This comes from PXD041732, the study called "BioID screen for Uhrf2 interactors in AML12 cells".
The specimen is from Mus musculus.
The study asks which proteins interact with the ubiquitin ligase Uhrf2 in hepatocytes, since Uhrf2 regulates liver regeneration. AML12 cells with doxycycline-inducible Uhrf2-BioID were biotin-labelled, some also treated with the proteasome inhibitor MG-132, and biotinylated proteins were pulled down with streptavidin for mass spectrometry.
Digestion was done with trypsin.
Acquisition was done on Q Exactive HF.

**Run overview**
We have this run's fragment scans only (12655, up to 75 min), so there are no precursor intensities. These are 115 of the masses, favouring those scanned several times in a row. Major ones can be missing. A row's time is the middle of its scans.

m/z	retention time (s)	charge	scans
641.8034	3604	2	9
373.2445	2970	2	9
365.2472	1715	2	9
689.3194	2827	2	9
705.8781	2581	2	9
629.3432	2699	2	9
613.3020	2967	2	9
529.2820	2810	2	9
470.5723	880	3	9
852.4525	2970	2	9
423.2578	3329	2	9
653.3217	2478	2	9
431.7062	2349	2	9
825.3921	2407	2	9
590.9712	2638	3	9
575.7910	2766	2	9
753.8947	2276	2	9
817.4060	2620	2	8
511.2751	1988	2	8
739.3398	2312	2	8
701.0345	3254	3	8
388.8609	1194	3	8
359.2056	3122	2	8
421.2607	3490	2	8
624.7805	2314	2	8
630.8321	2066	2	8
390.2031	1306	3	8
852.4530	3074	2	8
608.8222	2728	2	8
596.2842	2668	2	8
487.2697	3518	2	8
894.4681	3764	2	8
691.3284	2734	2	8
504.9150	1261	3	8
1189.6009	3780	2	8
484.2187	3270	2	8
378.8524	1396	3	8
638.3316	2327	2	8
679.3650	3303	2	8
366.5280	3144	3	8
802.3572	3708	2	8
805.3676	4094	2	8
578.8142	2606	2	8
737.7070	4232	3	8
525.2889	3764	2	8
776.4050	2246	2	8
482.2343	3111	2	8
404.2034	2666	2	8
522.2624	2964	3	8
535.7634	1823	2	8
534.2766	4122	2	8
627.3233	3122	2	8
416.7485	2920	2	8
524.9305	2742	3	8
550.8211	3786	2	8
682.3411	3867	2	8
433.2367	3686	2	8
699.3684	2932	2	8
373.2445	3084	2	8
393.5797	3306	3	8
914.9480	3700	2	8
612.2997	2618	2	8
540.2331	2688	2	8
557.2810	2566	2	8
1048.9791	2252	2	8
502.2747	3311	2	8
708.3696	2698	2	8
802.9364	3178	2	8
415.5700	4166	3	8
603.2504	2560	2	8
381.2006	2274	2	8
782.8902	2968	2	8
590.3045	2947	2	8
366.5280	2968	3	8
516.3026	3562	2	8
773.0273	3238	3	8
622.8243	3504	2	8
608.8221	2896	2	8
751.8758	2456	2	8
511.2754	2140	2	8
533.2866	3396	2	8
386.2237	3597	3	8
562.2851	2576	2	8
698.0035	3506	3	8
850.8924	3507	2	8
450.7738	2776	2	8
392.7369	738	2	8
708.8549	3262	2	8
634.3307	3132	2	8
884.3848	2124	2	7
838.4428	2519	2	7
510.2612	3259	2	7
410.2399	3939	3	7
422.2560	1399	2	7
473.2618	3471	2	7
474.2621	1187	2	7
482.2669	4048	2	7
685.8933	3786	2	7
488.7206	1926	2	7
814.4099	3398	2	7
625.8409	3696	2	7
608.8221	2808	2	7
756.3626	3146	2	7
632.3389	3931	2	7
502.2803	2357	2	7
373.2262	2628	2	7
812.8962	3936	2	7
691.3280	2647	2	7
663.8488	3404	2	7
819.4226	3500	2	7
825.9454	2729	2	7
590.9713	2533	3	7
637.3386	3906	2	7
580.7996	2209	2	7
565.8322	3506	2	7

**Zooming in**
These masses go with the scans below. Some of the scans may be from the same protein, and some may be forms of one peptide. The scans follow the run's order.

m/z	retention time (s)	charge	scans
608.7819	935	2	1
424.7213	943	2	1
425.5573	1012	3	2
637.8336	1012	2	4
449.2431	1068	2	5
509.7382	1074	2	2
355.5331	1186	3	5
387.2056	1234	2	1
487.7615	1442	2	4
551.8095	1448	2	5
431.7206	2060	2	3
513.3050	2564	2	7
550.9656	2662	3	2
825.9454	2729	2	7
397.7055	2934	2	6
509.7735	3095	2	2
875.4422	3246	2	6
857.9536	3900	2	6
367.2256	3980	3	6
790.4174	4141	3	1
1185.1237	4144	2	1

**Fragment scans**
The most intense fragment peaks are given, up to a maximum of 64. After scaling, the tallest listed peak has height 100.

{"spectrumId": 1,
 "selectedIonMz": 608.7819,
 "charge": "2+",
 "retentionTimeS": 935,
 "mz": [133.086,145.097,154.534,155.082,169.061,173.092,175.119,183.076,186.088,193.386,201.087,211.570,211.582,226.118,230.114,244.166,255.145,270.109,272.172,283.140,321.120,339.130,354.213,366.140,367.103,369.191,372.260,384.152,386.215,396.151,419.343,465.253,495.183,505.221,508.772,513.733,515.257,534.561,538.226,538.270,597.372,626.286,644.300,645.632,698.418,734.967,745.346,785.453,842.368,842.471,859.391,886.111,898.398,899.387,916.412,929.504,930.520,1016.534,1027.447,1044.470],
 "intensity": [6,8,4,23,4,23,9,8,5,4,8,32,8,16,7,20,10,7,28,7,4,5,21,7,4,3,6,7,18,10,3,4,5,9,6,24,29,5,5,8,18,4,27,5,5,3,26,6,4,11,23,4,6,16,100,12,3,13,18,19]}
Interpreted peaks:
175.119  y1
272.172  y2
386.215  y3
515.257  y4
644.300  y5
745.346  y6
859.391  y7
916.412  y8
1044.470  y9
173.092  b2
255.145  y2-NH3
369.191  y3-NH3
626.286  y5-H2O
842.368  y7-NH3
898.398  y8-H2O
899.387  y8-NH3
1027.447  y9-NH3
513.733  y9-H2O++
155.082  b2-H2O
283.140  b3-H2O
145.097  a2
186.088  int QG
230.114  int TQ
Proposed peptide: ATQGNTEENPR
Match probability: 0.99
Likely interfering peptide: EASSGSTPQKPK (2+), giving b2 201.087, y2 244.166, y3 372.260, y5 597.372, y6 698.418, y7 785.453, y8 842.471, y9 929.504, y10 1016.534

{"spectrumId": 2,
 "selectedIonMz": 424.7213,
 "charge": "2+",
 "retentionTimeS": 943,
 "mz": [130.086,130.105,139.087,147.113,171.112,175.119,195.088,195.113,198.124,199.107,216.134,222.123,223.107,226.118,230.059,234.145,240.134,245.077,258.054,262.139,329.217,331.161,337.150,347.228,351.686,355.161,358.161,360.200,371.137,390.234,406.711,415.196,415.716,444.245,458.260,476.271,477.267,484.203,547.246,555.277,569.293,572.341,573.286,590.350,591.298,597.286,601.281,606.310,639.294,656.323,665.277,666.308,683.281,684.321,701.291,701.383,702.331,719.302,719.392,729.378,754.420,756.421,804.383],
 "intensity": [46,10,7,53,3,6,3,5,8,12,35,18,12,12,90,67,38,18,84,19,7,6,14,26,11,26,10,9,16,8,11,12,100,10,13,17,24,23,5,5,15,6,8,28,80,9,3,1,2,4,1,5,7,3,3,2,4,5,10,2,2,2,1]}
Interpreted peaks:
147.113  y1
234.145  y2
347.228  y3
476.271  y4
591.298  y5
719.392  y6
360.200  y6++
702.331  b6
130.086  y1-NH3
216.134  y2-H2O
329.217  y3-H2O
458.260  y4-H2O
573.286  y5-H2O
701.383  y6-H2O
351.686  y6-NH3++
240.134  b2-H2O
355.161  b3-H2O
484.203  b4-H2O
597.286  b5-H2O
684.321  b6-H2O
415.716  precursor-H2O++
245.077  int DE
358.161  int DEL
Proposed peptide: EKDELSK
Match probability: 0.99

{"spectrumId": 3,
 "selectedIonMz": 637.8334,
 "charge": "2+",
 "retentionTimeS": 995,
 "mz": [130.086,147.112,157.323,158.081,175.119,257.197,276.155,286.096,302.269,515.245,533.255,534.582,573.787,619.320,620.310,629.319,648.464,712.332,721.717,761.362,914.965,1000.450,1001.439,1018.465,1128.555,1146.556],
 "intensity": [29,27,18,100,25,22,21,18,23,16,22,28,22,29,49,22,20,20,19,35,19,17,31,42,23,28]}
Interpreted peaks:
147.112  y1
276.155  y2
533.255  y4
761.362  y6
1018.465  y8
1146.556  y9
573.787  y9++
257.197  b2
1128.555  b9
130.086  y1-NH3
515.245  y4-H2O
1000.450  y8-H2O
1001.439  y8-NH3
629.319  precursor-NH3++
Proposed peptide: KKQELDEQEK
Match probability: 0.99

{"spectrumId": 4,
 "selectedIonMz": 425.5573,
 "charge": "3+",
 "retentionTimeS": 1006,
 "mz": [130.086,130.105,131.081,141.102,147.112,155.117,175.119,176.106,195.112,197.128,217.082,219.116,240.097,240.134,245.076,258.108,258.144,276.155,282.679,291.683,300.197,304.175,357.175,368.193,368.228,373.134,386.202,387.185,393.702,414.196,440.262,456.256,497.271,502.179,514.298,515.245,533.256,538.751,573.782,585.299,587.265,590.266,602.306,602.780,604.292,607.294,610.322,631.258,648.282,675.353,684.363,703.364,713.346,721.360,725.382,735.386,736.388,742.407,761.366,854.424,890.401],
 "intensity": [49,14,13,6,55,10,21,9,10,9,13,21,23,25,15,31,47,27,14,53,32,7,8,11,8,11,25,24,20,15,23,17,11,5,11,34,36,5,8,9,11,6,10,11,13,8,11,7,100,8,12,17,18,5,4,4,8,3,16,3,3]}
Same neutral mass as scan 3, at another charge and at about the same time. Recurring here: scan 3's y1, y2, y4, y6 and y9++.
Interpreted peaks:
147.112  y1
276.155  y2
533.256  y4
648.282  y5
761.366  y6
890.401  y7
573.782  y9++
514.298  b4
742.407  b6
130.086  y1-NH3
258.144  y2-H2O
386.202  y3-H2O
387.185  y3-NH3
515.245  y4-H2O
631.258  y5-NH3
368.228  b3-NH3
497.271  b4-NH3
725.382  b6-NH3
854.424  b7-NH3
217.082  int DE-CO
240.097  int QE-H2O
245.076  int DE
258.108  int QE
373.134  int DEQ
502.179  int DEQE
Proposed peptide: KKQELDEQEK
Match probability: 0.99

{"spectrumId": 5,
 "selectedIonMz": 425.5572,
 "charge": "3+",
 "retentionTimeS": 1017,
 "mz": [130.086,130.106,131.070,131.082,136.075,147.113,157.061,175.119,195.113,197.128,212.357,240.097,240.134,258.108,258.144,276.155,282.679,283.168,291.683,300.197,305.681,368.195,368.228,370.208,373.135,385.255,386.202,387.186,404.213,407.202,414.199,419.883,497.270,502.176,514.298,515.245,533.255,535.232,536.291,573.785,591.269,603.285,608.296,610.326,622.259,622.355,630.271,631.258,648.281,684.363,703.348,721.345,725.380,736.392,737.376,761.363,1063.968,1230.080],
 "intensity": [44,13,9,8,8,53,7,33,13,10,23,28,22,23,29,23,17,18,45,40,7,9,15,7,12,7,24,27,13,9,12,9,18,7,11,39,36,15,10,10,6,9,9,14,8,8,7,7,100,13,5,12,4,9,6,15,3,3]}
Same precursor as scan 4 and at about the same time. Recurring here: scan 4's b4, y1, y2, y4, y5, y6 and y9++.
Interpreted peaks:
147.113  y1
276.155  y2
404.213  y3
533.255  y4
648.281  y5
761.363  y6
573.785  y9++
385.255  b3
514.298  b4
130.086  y1-NH3
258.144  y2-H2O
386.202  y3-H2O
387.186  y3-NH3
515.245  y4-H2O
630.271  y5-H2O
631.258  y5-NH3
368.228  b3-NH3
497.270  b4-NH3
305.681  b5-NH3++
725.380  b6-NH3
419.883  precursor-NH3+++
240.097  int QE-H2O
258.108  int QE
373.135  int DEQ
502.176  int DEQE
Proposed peptide: KKQELDEQEK
Match probability: 0.99

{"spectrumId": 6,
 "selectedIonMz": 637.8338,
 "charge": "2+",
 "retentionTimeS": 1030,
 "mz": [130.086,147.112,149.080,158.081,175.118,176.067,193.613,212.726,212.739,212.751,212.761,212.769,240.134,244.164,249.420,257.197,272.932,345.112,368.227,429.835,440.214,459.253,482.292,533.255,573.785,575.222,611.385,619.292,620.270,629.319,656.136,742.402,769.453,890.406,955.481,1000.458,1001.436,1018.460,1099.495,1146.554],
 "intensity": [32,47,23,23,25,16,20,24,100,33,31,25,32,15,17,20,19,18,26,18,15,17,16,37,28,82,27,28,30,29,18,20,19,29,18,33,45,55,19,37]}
Same precursor as scan 3. Shared peaks include that scan's b2, y1, y4, y8, y9 and y9++.
Interpreted peaks:
147.112  y1
533.255  y4
890.406  y7
1018.460  y8
1146.554  y9
573.785  y9++
257.197  b2
742.402  b6
130.086  y1-NH3
1000.458  y8-H2O
1001.436  y8-NH3
368.227  b3-NH3
629.319  precursor-NH3++
Proposed peptide: KKQELDEQEK
Match probability: 0.99

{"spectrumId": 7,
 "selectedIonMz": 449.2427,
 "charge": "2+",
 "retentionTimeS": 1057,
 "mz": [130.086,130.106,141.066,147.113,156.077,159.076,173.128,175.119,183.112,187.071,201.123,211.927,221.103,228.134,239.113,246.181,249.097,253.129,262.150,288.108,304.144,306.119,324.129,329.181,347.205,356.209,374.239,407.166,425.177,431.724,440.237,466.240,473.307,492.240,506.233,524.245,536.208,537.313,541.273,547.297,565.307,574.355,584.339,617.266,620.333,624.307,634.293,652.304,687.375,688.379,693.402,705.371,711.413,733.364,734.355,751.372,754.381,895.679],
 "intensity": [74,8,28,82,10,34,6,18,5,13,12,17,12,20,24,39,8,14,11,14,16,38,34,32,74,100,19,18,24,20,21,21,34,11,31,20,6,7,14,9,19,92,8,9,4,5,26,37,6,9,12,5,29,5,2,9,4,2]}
Interpreted peaks:
147.113  y1
246.181  y2
374.239  y3
473.307  y4
574.355  y5
711.413  y6
356.209  y6++
187.071  b2
324.129  b3
425.177  b4
524.245  b5
652.304  b6
751.372  b7
130.086  y1-NH3
693.402  y6-H2O
347.205  y6-H2O++
306.119  b3-H2O
407.166  b4-H2O
506.233  b5-H2O
634.293  b6-H2O
733.364  b7-H2O
159.076  a2
624.307  a6
440.237  precursor-H2O++
173.128  int TV-CO
183.112  int TV-H2O
201.123  int TV
221.103  int HT-H2O
228.134  int VQ
239.113  int HT
329.181  int TVQ
466.240  int HTVQ
Proposed peptide: GEHTVQVK
Match probability: 0.99

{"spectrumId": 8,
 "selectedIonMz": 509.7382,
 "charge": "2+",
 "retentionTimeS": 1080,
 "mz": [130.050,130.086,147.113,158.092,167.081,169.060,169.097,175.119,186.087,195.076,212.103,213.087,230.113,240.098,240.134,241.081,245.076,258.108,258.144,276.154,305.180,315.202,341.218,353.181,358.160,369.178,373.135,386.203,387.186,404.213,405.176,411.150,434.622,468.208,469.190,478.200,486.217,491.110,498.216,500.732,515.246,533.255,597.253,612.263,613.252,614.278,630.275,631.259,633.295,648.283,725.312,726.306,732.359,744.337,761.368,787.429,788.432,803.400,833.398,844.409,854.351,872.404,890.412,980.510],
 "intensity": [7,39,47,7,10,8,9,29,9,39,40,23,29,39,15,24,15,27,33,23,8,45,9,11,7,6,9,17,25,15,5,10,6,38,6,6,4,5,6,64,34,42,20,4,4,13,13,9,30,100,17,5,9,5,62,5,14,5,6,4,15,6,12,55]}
Relative to scan 5, this peptide measures about 256.19 Da lighter. Shared peaks include scan 5's y1, y2, y3, y4, y5 and y6. Moved by the same mass: scan 5's b4 to 258.108 (b2 here).
Interpreted peaks:
147.113  y1
276.154  y2
404.213  y3
533.255  y4
648.283  y5
761.368  y6
890.412  y7
258.108  b2
486.217  b4
130.086  y1-NH3
258.144  y2-H2O
386.203  y3-H2O
387.186  y3-NH3
515.246  y4-H2O
630.275  y5-H2O
631.259  y5-NH3
744.337  y6-NH3
872.404  y7-H2O
240.098  b2-H2O
241.081  b2-NH3
353.181  b3-H2O
468.208  b4-H2O
469.190  b4-NH3
597.253  b5-H2O
725.312  b6-H2O
854.351  b7-H2O
230.113  a2
500.732  precursor-H2O++
245.076  int DE
358.160  int ELD
373.135  int DEQ
Proposed peptide: QELDEQEK
Match probability: 0.99

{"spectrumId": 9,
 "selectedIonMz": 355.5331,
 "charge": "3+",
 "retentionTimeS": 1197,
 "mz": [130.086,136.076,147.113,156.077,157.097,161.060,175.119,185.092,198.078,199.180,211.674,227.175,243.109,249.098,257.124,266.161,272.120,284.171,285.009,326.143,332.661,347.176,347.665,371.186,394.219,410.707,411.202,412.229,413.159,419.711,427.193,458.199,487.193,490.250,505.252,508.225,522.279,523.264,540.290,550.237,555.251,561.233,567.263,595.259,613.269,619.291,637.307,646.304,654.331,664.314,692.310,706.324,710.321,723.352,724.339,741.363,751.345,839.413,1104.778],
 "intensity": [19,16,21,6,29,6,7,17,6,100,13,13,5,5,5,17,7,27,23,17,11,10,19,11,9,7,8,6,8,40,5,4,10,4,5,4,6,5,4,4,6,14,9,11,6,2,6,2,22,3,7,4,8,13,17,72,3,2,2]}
Interpreted peaks:
147.113  y1
284.171  y2
412.229  y3
540.290  y4
654.331  y5
741.363  y6
371.186  y6++
419.711  y7++
227.175  b2
130.086  y1-NH3
266.161  y2-H2O
394.219  y3-H2O
522.279  y4-H2O
523.264  y4-NH3
637.307  y5-NH3
723.352  y6-H2O
724.339  y6-NH3
410.707  y7-H2O++
411.202  y7-NH3++
199.180  a2
157.097  int PS-CO
185.092  int PS
243.109  int NQ
257.124  int QQ
427.193  int PSNQ
458.199  int SNQQ
508.225  int NQQH
555.251  int PSNQQ
692.310  int PSNQQH
Proposed peptide: LLPSNQQHK
Match probability: 0.99

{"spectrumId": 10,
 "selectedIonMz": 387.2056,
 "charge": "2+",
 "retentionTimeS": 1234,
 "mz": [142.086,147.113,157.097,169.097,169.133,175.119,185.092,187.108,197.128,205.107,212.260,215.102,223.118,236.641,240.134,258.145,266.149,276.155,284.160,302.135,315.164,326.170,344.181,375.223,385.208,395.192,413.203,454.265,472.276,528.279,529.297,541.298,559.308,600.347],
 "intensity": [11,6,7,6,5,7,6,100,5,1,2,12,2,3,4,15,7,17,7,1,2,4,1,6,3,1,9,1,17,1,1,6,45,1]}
Interpreted peaks:
147.113  y1
276.155  y2
375.223  y3
472.276  y4
236.641  y4++
559.308  y5
215.102  b2
302.135  b3
258.145  y2-H2O
454.265  y4-H2O
541.298  y5-H2O
187.108  a2
157.097  int SP-CO
169.133  int PV-CO
185.092  int SP
197.128  int PV
266.149  int VSP-H2O
284.160  int VSP
326.170  int PVE
413.203  int SPVE
Proposed peptide: DVSPVEK
Match probability: 0.99

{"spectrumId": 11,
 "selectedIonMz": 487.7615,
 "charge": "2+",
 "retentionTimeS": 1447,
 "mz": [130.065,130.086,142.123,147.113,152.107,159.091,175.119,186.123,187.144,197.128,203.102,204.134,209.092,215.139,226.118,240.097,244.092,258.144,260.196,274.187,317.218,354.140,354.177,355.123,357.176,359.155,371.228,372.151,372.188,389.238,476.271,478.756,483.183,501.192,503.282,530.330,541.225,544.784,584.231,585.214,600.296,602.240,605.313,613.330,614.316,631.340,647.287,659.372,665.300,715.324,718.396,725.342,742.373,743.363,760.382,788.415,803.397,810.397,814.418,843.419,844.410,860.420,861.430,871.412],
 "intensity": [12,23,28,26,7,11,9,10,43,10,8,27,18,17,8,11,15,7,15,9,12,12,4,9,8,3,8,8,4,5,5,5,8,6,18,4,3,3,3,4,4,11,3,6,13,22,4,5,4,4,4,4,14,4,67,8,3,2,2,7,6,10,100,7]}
Interpreted peaks:
147.113  y1
260.196  y2
389.238  y3
503.282  y4
631.340  y5
760.382  y6
861.430  y7
215.139  b2
715.324  b6
130.086  y1-NH3
371.228  y3-H2O
613.330  y5-H2O
614.316  y5-NH3
742.373  y6-H2O
743.363  y6-NH3
843.419  y7-H2O
844.410  y7-NH3
197.128  b2-H2O
810.397  b7-H2O
187.144  a2
478.756  precursor-H2O++
244.092  int NE
354.140  int EQN-H2O
357.176  int NEL
359.155  int TEQ
372.151  int EQN
501.192  int EQNE
Proposed peptide: ITEQNELK
Match probability: 0.99

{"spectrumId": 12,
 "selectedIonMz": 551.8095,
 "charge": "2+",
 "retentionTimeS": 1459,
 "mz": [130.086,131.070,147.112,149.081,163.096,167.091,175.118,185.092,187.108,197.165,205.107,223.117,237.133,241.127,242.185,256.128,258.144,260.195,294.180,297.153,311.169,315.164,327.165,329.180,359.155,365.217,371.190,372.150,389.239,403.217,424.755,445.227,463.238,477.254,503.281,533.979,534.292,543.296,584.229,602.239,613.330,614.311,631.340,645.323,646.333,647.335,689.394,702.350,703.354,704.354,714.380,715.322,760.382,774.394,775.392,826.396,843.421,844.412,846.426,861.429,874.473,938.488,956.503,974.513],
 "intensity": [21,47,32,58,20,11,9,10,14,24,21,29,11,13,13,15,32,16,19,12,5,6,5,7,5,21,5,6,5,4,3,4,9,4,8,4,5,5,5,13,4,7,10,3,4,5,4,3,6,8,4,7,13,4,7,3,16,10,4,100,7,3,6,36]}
Compared with scan 11, this peptide measures about 128.10 Da heavier. Recurring here: that scan's y1, y2, y3, y4, y5, y6 and y7. Shifted by that mass: scan 11's b6 to 843.421 (b7 here).
Interpreted peaks:
147.112  y1
260.195  y2
389.239  y3
503.281  y4
631.340  y5
760.382  y6
861.429  y7
974.513  y8
242.185  b2
714.380  b6
843.421  b7
956.503  b8
130.086  y1-NH3
613.330  y5-H2O
614.311  y5-NH3
826.396  b7-NH3
938.488  b8-H2O
543.296  precursor-NH3++
359.155  int TEQ
372.150  int EQN
Proposed peptide: KITEQNELK
Match probability: 0.99

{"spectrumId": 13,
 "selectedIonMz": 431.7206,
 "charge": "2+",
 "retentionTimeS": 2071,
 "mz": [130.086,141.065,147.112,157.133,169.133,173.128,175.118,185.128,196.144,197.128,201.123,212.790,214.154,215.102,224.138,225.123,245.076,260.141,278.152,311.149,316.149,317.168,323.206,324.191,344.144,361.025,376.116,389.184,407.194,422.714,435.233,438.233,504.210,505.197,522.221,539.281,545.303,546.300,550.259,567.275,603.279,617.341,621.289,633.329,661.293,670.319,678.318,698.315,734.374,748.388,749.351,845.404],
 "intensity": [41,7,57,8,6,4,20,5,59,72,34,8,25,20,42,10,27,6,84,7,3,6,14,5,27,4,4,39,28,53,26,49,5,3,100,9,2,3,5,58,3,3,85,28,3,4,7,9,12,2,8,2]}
Interpreted peaks:
147.112  y1
278.152  y2
407.194  y3
522.221  y4
621.289  y5
311.149  y5++
734.374  y6
130.086  y1-NH3
260.141  y2-H2O
389.184  y3-H2O
504.210  y4-H2O
505.197  y4-NH3
603.279  y5-H2O
224.138  b2-H2O
225.123  b2-NH3
323.206  b3-H2O
324.191  b3-NH3
438.233  b4-H2O
567.275  b5-H2O
698.315  b6-H2O
214.154  a2
422.714  precursor-H2O++
215.102  int VD
245.076  int DE
344.144  int VDE
376.116  int DEM
Proposed peptide: QLVDEMK
Match probability: 0.99

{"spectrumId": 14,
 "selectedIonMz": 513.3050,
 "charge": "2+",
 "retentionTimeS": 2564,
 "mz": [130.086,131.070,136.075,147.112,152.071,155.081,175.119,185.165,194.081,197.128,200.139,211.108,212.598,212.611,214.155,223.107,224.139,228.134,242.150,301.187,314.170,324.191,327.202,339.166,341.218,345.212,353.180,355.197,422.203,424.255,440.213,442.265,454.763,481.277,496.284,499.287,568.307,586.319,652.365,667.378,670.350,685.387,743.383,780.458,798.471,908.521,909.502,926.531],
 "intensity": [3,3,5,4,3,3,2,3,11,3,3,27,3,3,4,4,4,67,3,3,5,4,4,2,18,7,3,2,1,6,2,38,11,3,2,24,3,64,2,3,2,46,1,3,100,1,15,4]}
Interpreted peaks:
147.112  y1
345.212  y3
442.265  y4
499.287  y5
586.319  y6
685.387  y7
798.471  y8
926.531  y9
228.134  b2
341.218  b3
130.086  y1-NH3
327.202  y3-H2O
424.255  y4-H2O
481.277  y5-H2O
568.307  y6-H2O
667.378  y7-H2O
780.458  y8-H2O
908.521  y9-H2O
909.502  y9-NH3
454.763  y9-H2O++
211.108  b2-NH3
324.191  b3-NH3
200.139  a2
155.081  int GP
214.155  int QL-CO
242.150  int QL
339.166  int SGPP
353.180  int GPPT
Proposed peptide: VQLVSGPPTK
Match probability: 0.99

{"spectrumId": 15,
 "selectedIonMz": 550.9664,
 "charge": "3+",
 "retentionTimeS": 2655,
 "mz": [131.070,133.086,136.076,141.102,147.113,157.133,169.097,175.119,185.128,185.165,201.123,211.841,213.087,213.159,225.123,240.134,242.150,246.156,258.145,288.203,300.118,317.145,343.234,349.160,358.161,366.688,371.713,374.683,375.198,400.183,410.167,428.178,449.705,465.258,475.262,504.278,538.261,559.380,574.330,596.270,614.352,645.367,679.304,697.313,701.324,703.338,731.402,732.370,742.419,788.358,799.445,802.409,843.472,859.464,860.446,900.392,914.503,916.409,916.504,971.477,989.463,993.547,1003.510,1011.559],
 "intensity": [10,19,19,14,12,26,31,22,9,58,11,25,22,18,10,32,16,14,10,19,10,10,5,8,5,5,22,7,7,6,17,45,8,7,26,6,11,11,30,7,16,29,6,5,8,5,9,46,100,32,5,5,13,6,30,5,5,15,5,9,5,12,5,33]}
Interpreted peaks:
175.119  y1
475.262  y4
574.330  y5
645.367  y6
742.419  y7
371.713  y7++
843.472  y8
914.503  y9
1011.559  y10
213.159  b2
993.547  y10-H2O
185.165  a2
240.134  int AVS-H2O
258.145  int AVS
300.118  int PDS
428.178  int PDSQ
596.270  int PDSQPA
Proposed peptide: LVPDSQPATPAVSNVR
Match probability: 0.99

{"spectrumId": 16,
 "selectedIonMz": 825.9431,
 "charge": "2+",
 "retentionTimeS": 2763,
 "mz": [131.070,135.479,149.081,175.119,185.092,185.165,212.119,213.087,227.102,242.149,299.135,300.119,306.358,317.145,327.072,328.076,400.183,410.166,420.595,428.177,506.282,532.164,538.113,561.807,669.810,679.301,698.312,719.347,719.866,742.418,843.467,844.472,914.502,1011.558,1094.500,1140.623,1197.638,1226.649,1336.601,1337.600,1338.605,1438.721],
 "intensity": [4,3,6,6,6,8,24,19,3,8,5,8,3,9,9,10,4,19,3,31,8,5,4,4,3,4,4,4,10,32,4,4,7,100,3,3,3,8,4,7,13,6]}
Same neutral mass as scan 15, in a different charge state, but 2 min later. Recurring here: that scan's y1, y7, y8, y9 and y10.
Interpreted peaks:
175.119  y1
742.418  y7
843.467  y8
914.502  y9
1011.558  y10
506.282  y10++
1226.649  y12
1438.721  y14
719.866  y14++
185.165  a2
185.092  int PD-CO
213.087  int PD
300.119  int PDS
428.177  int PDSQ
844.472  y8 M+1
Proposed peptide: LVPDSQPATPAVSNVR
Match probability: 0.90

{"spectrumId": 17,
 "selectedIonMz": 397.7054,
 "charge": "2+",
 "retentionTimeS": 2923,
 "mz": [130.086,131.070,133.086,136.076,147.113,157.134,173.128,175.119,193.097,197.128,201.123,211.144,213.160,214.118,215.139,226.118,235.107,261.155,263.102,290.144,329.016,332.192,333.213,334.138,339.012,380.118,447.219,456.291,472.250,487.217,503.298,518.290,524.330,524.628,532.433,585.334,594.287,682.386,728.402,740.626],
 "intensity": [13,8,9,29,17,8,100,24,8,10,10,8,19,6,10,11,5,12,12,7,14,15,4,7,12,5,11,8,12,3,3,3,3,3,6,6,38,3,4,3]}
Interpreted peaks:
147.113  y1
261.155  y2
332.192  y3
447.219  y4
594.287  y5
201.123  b2
130.086  y1-NH3
173.128  a2
235.107  int FD-CO
263.102  int FD
334.138  int FDA
Proposed peptide: SLFDANK
Match probability: 0.99

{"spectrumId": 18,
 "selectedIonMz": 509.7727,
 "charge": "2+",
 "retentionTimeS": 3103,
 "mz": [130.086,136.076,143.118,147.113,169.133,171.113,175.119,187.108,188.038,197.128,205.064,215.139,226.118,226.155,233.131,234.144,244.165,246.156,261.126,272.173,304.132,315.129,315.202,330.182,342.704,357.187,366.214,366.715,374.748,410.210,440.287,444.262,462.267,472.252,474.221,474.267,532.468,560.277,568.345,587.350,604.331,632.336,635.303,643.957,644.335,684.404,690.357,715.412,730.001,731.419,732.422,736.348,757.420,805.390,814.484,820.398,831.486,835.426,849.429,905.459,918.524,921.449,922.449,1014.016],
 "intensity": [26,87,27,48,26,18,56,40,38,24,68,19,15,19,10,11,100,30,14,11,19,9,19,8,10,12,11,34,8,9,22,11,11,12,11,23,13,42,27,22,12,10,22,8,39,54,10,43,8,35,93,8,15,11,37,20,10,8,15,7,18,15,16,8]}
Interpreted peaks:
147.113  y1
244.165  y2
440.287  y4
568.345  y6
715.412  y7
814.484  y8
205.064  b2
304.132  b3
130.086  y1-NH3
226.155  y2-H2O
226.118  int GAP
Proposed peptide: GM[+15.9949]VFGAPVPK
Match probability: 0.99

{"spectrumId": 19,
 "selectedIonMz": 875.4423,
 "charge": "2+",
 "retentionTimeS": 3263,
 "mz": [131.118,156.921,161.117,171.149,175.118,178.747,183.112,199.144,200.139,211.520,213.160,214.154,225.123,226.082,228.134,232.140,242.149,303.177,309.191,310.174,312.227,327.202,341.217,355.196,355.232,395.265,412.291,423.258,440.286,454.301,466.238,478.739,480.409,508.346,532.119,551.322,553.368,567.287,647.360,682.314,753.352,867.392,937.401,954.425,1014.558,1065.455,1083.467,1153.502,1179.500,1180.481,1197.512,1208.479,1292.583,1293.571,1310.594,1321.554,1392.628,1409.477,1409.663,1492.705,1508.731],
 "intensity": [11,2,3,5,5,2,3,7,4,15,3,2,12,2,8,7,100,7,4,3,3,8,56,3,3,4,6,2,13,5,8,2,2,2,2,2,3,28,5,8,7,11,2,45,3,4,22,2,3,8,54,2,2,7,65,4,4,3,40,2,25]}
Interpreted peaks:
175.118  y1
232.140  y2
303.177  y3
466.238  y4
567.287  y5
682.314  y6
753.352  y7
867.392  y8
954.425  y9
1083.467  y10
1197.512  y11
1310.594  y12
1409.663  y13
1508.731  y14
242.149  b2
341.217  b3
440.286  b4
553.368  b5
937.401  y9-NH3
1065.455  y10-H2O
1179.500  y11-H2O
1180.481  y11-NH3
1292.583  y12-H2O
1293.571  y12-NH3
1392.628  y13-NH3
225.123  b2-NH3
423.258  b4-NH3
214.154  a2
412.291  a4
171.149  int VV-CO
199.144  int VV
200.139  int QV-CO
213.160  int VL
228.134  int QV
312.227  int VVL
327.202  int QVV
Proposed peptide: LQVVLNESNADTYAGR
Match probability: 0.99

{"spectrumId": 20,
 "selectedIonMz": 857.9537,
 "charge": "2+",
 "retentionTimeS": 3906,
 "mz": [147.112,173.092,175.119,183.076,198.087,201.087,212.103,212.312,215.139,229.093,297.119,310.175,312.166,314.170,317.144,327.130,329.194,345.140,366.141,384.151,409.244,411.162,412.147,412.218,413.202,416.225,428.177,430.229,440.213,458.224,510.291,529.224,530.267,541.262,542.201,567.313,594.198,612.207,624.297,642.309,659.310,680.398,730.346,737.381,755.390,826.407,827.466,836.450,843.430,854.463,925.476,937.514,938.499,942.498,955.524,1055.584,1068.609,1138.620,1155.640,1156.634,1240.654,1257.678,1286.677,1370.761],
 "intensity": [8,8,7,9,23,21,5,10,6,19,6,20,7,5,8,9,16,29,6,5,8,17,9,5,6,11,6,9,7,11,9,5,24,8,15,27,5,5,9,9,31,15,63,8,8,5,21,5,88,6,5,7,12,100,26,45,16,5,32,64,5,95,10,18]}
Interpreted peaks:
175.119  y1
329.194  y3
416.225  y4
530.267  y5
659.310  y6
730.346  y7
843.430  y8
942.498  y9
1055.584  y10
1156.634  y11
1257.678  y12
1370.761  y13
345.140  b4
458.224  b5
312.166  y3-NH3
826.407  y8-NH3
925.476  y9-NH3
1138.620  y11-H2O
1240.654  y12-NH3
198.087  b3-H2O
327.130  b4-H2O
440.213  b5-H2O
541.262  b6-H2O
642.309  b7-H2O
755.390  b8-H2O
854.463  b9-H2O
317.144  a4
430.229  a5
173.092  int AE-CO
183.076  int AE-H2O
201.087  int AE
215.139  int IT
314.170  int AEI
428.177  int ENSP
Proposed peptide: GSAEITTLVLAENSPGR
Match probability: 0.99

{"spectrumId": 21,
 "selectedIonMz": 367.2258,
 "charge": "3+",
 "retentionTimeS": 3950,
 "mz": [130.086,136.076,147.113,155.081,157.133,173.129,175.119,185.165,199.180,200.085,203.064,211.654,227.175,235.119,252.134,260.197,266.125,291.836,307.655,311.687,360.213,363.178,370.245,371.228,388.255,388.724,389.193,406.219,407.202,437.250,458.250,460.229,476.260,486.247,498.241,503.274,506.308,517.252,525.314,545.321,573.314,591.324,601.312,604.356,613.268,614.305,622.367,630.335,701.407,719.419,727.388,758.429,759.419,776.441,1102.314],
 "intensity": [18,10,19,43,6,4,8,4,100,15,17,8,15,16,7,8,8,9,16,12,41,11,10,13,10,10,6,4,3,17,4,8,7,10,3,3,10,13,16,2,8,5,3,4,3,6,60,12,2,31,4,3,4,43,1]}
Interpreted peaks:
147.113  y1
260.197  y2
388.255  y3
525.314  y4
622.367  y5
311.687  y5++
719.419  y6
360.213  y6++
776.441  y7
388.724  y7++
437.250  y8++
291.836  y8+++
227.175  b2
130.086  y1-NH3
370.245  y3-H2O
371.228  y3-NH3
759.419  y7-NH3
199.180  a2
155.081  int PG
235.119  int PH
252.134  int PGP
266.125  int HQ
363.178  int PHQ
389.193  int GPPH
460.229  int PPHQ
476.260  int PHQL
486.247  int PGPPH
573.314  int PPHQL
614.305  int PGPPHQ
Proposed peptide: LLPGPPHQLK
Match probability: 0.99

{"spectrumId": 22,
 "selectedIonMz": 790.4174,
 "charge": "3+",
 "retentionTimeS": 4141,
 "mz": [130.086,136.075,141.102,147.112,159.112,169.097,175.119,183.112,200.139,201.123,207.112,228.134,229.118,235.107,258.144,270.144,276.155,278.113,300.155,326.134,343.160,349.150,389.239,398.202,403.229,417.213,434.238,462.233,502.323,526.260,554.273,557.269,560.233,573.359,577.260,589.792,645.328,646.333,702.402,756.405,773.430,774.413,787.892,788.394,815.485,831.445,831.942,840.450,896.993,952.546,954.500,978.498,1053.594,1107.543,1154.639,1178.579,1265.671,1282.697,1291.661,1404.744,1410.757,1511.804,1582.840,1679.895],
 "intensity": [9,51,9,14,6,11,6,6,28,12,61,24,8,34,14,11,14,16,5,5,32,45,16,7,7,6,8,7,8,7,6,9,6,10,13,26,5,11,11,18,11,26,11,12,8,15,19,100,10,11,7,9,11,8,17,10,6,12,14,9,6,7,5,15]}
Interpreted peaks:
147.112  y1
276.155  y2
389.239  y3
502.323  y4
573.359  y5
702.402  y6
815.485  y7
952.546  y8
1053.594  y9
1154.639  y10
1282.697  y11
1410.757  y12
1511.804  y13
756.405  y13++
1582.840  y14
1679.895  y15
840.450  y15++
896.993  y16++
954.500  y17++
235.107  b2
349.150  b3
462.233  b4
577.260  b5
130.086  y1-NH3
258.144  y2-H2O
1265.671  y11-NH3
831.445  y15-H2O++
831.942  y15-NH3++
560.233  b5-NH3
207.112  a2
434.238  a4
141.102  int PA-CO
169.097  int PA
200.139  int NI-CO
201.123  int ID-CO
228.134  int NI
229.118  int ID
270.144  int PAT
278.113  int YN
343.160  int NID
398.202  int PATQ
526.260  int PATQQ
136.075  Y immonium
Proposed peptide: AYNIDIPATQQTTHIEALLEK
Match probability: 0.99

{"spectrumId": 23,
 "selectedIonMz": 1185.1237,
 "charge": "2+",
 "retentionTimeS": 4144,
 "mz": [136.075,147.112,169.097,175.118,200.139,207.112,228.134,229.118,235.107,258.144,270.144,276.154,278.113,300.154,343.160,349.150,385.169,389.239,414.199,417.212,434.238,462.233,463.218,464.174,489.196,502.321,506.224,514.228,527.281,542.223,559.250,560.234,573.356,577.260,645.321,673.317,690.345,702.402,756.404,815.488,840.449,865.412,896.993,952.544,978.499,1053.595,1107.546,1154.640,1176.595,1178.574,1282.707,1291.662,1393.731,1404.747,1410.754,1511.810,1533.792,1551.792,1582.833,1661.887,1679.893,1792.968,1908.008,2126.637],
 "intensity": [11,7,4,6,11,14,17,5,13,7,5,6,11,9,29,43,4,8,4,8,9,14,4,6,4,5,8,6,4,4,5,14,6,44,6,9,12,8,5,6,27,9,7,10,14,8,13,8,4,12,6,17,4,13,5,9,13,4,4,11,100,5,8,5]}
The same neutral mass as scan 22, in a different charge state and at about the same time. Shared peaks include scan 22's y11, y12, y13, y13++, y14, y15, y15++ and y16++.
Interpreted peaks:
147.112  y1
276.154  y2
389.239  y3
502.321  y4
573.356  y5
702.402  y6
815.488  y7
952.544  y8
1053.595  y9
1154.640  y10
1282.707  y11
1410.754  y12
1511.810  y13
756.404  y13++
1582.833  y14
1679.893  y15
840.449  y15++
1792.968  y16
896.993  y16++
1908.008  y17
235.107  b2
349.150  b3
462.233  b4
577.260  b5
690.345  b6
258.144  y2-H2O
1393.731  y12-NH3
1661.887  y15-H2O
559.250  b5-H2O
560.234  b5-NH3
673.317  b6-NH3
207.112  a2
434.238  a4
1176.595  precursor-NH3++
169.097  int PA
200.139  int NI-CO
228.134  int NI
229.118  int ID
270.144  int PAT
278.113  int YN
343.160  int NID
506.224  int YNID
136.075  Y immonium
Proposed peptide: AYNIDIPATQQTTHIEALLEK
Match probability: 0.99

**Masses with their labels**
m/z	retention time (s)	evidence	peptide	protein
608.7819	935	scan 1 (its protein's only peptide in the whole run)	ATQGNTEENPR	Dido1 (rests on one peptide)
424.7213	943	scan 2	EKDELSK	Smchd1
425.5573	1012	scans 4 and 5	KKQELDEQEK	Smchd1
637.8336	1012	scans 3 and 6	KKQELDEQEK	Smchd1
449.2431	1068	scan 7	GEHTVQVK	Smchd1
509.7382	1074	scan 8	QELDEQEK	Smchd1
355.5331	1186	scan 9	LLPSNQQHK	Smchd1
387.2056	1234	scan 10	DVSPVEK	Smchd1
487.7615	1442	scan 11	ITEQNELK	Smchd1
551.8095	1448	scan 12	KITEQNELK	Smchd1
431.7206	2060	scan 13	QLVDEMK	Smchd1
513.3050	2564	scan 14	VQLVSGPPTK	Smchd1
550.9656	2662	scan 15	LVPDSQPATPAVSNVR	Smchd1
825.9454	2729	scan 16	LVPDSQPATPAVSNVR	Smchd1
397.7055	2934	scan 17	SLFDANK	Smchd1
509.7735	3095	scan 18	GM[+15.9949]VFGAPVPK	Smchd1
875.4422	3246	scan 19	LQVVLNESNADTYAGR	Smchd1
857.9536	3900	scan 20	GSAEITTLVLAENSPGR	Smchd1
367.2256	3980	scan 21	LLPGPPHQLK	Smchd1
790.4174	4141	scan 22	AYNIDIPATQQTTHIEALLEK	Smchd1
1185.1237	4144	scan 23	AYNIDIPATQQTTHIEALLEK	Smchd1

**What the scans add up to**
- Scans 2, 3, 4, 5, 6, 7, 8, 9, 10, 11, 12, 13, 14, 15, 16, 17, 18, 19, 20, 21, 22 and 23: 17 peptides of Structural maintenance of chromosomes flexible hinge domain-containing protein 1 (Smchd1, Q6P5D8). These scans cover residues 792-807, 922-931, 1021-1027, 1248-1257, 1311-1319, 1338-1345, 1492-1507, 1569-1585, 1630-1636, 1643-1656, 1675-1704, 1889-1898 and 1942-1951 of its 2007 residues.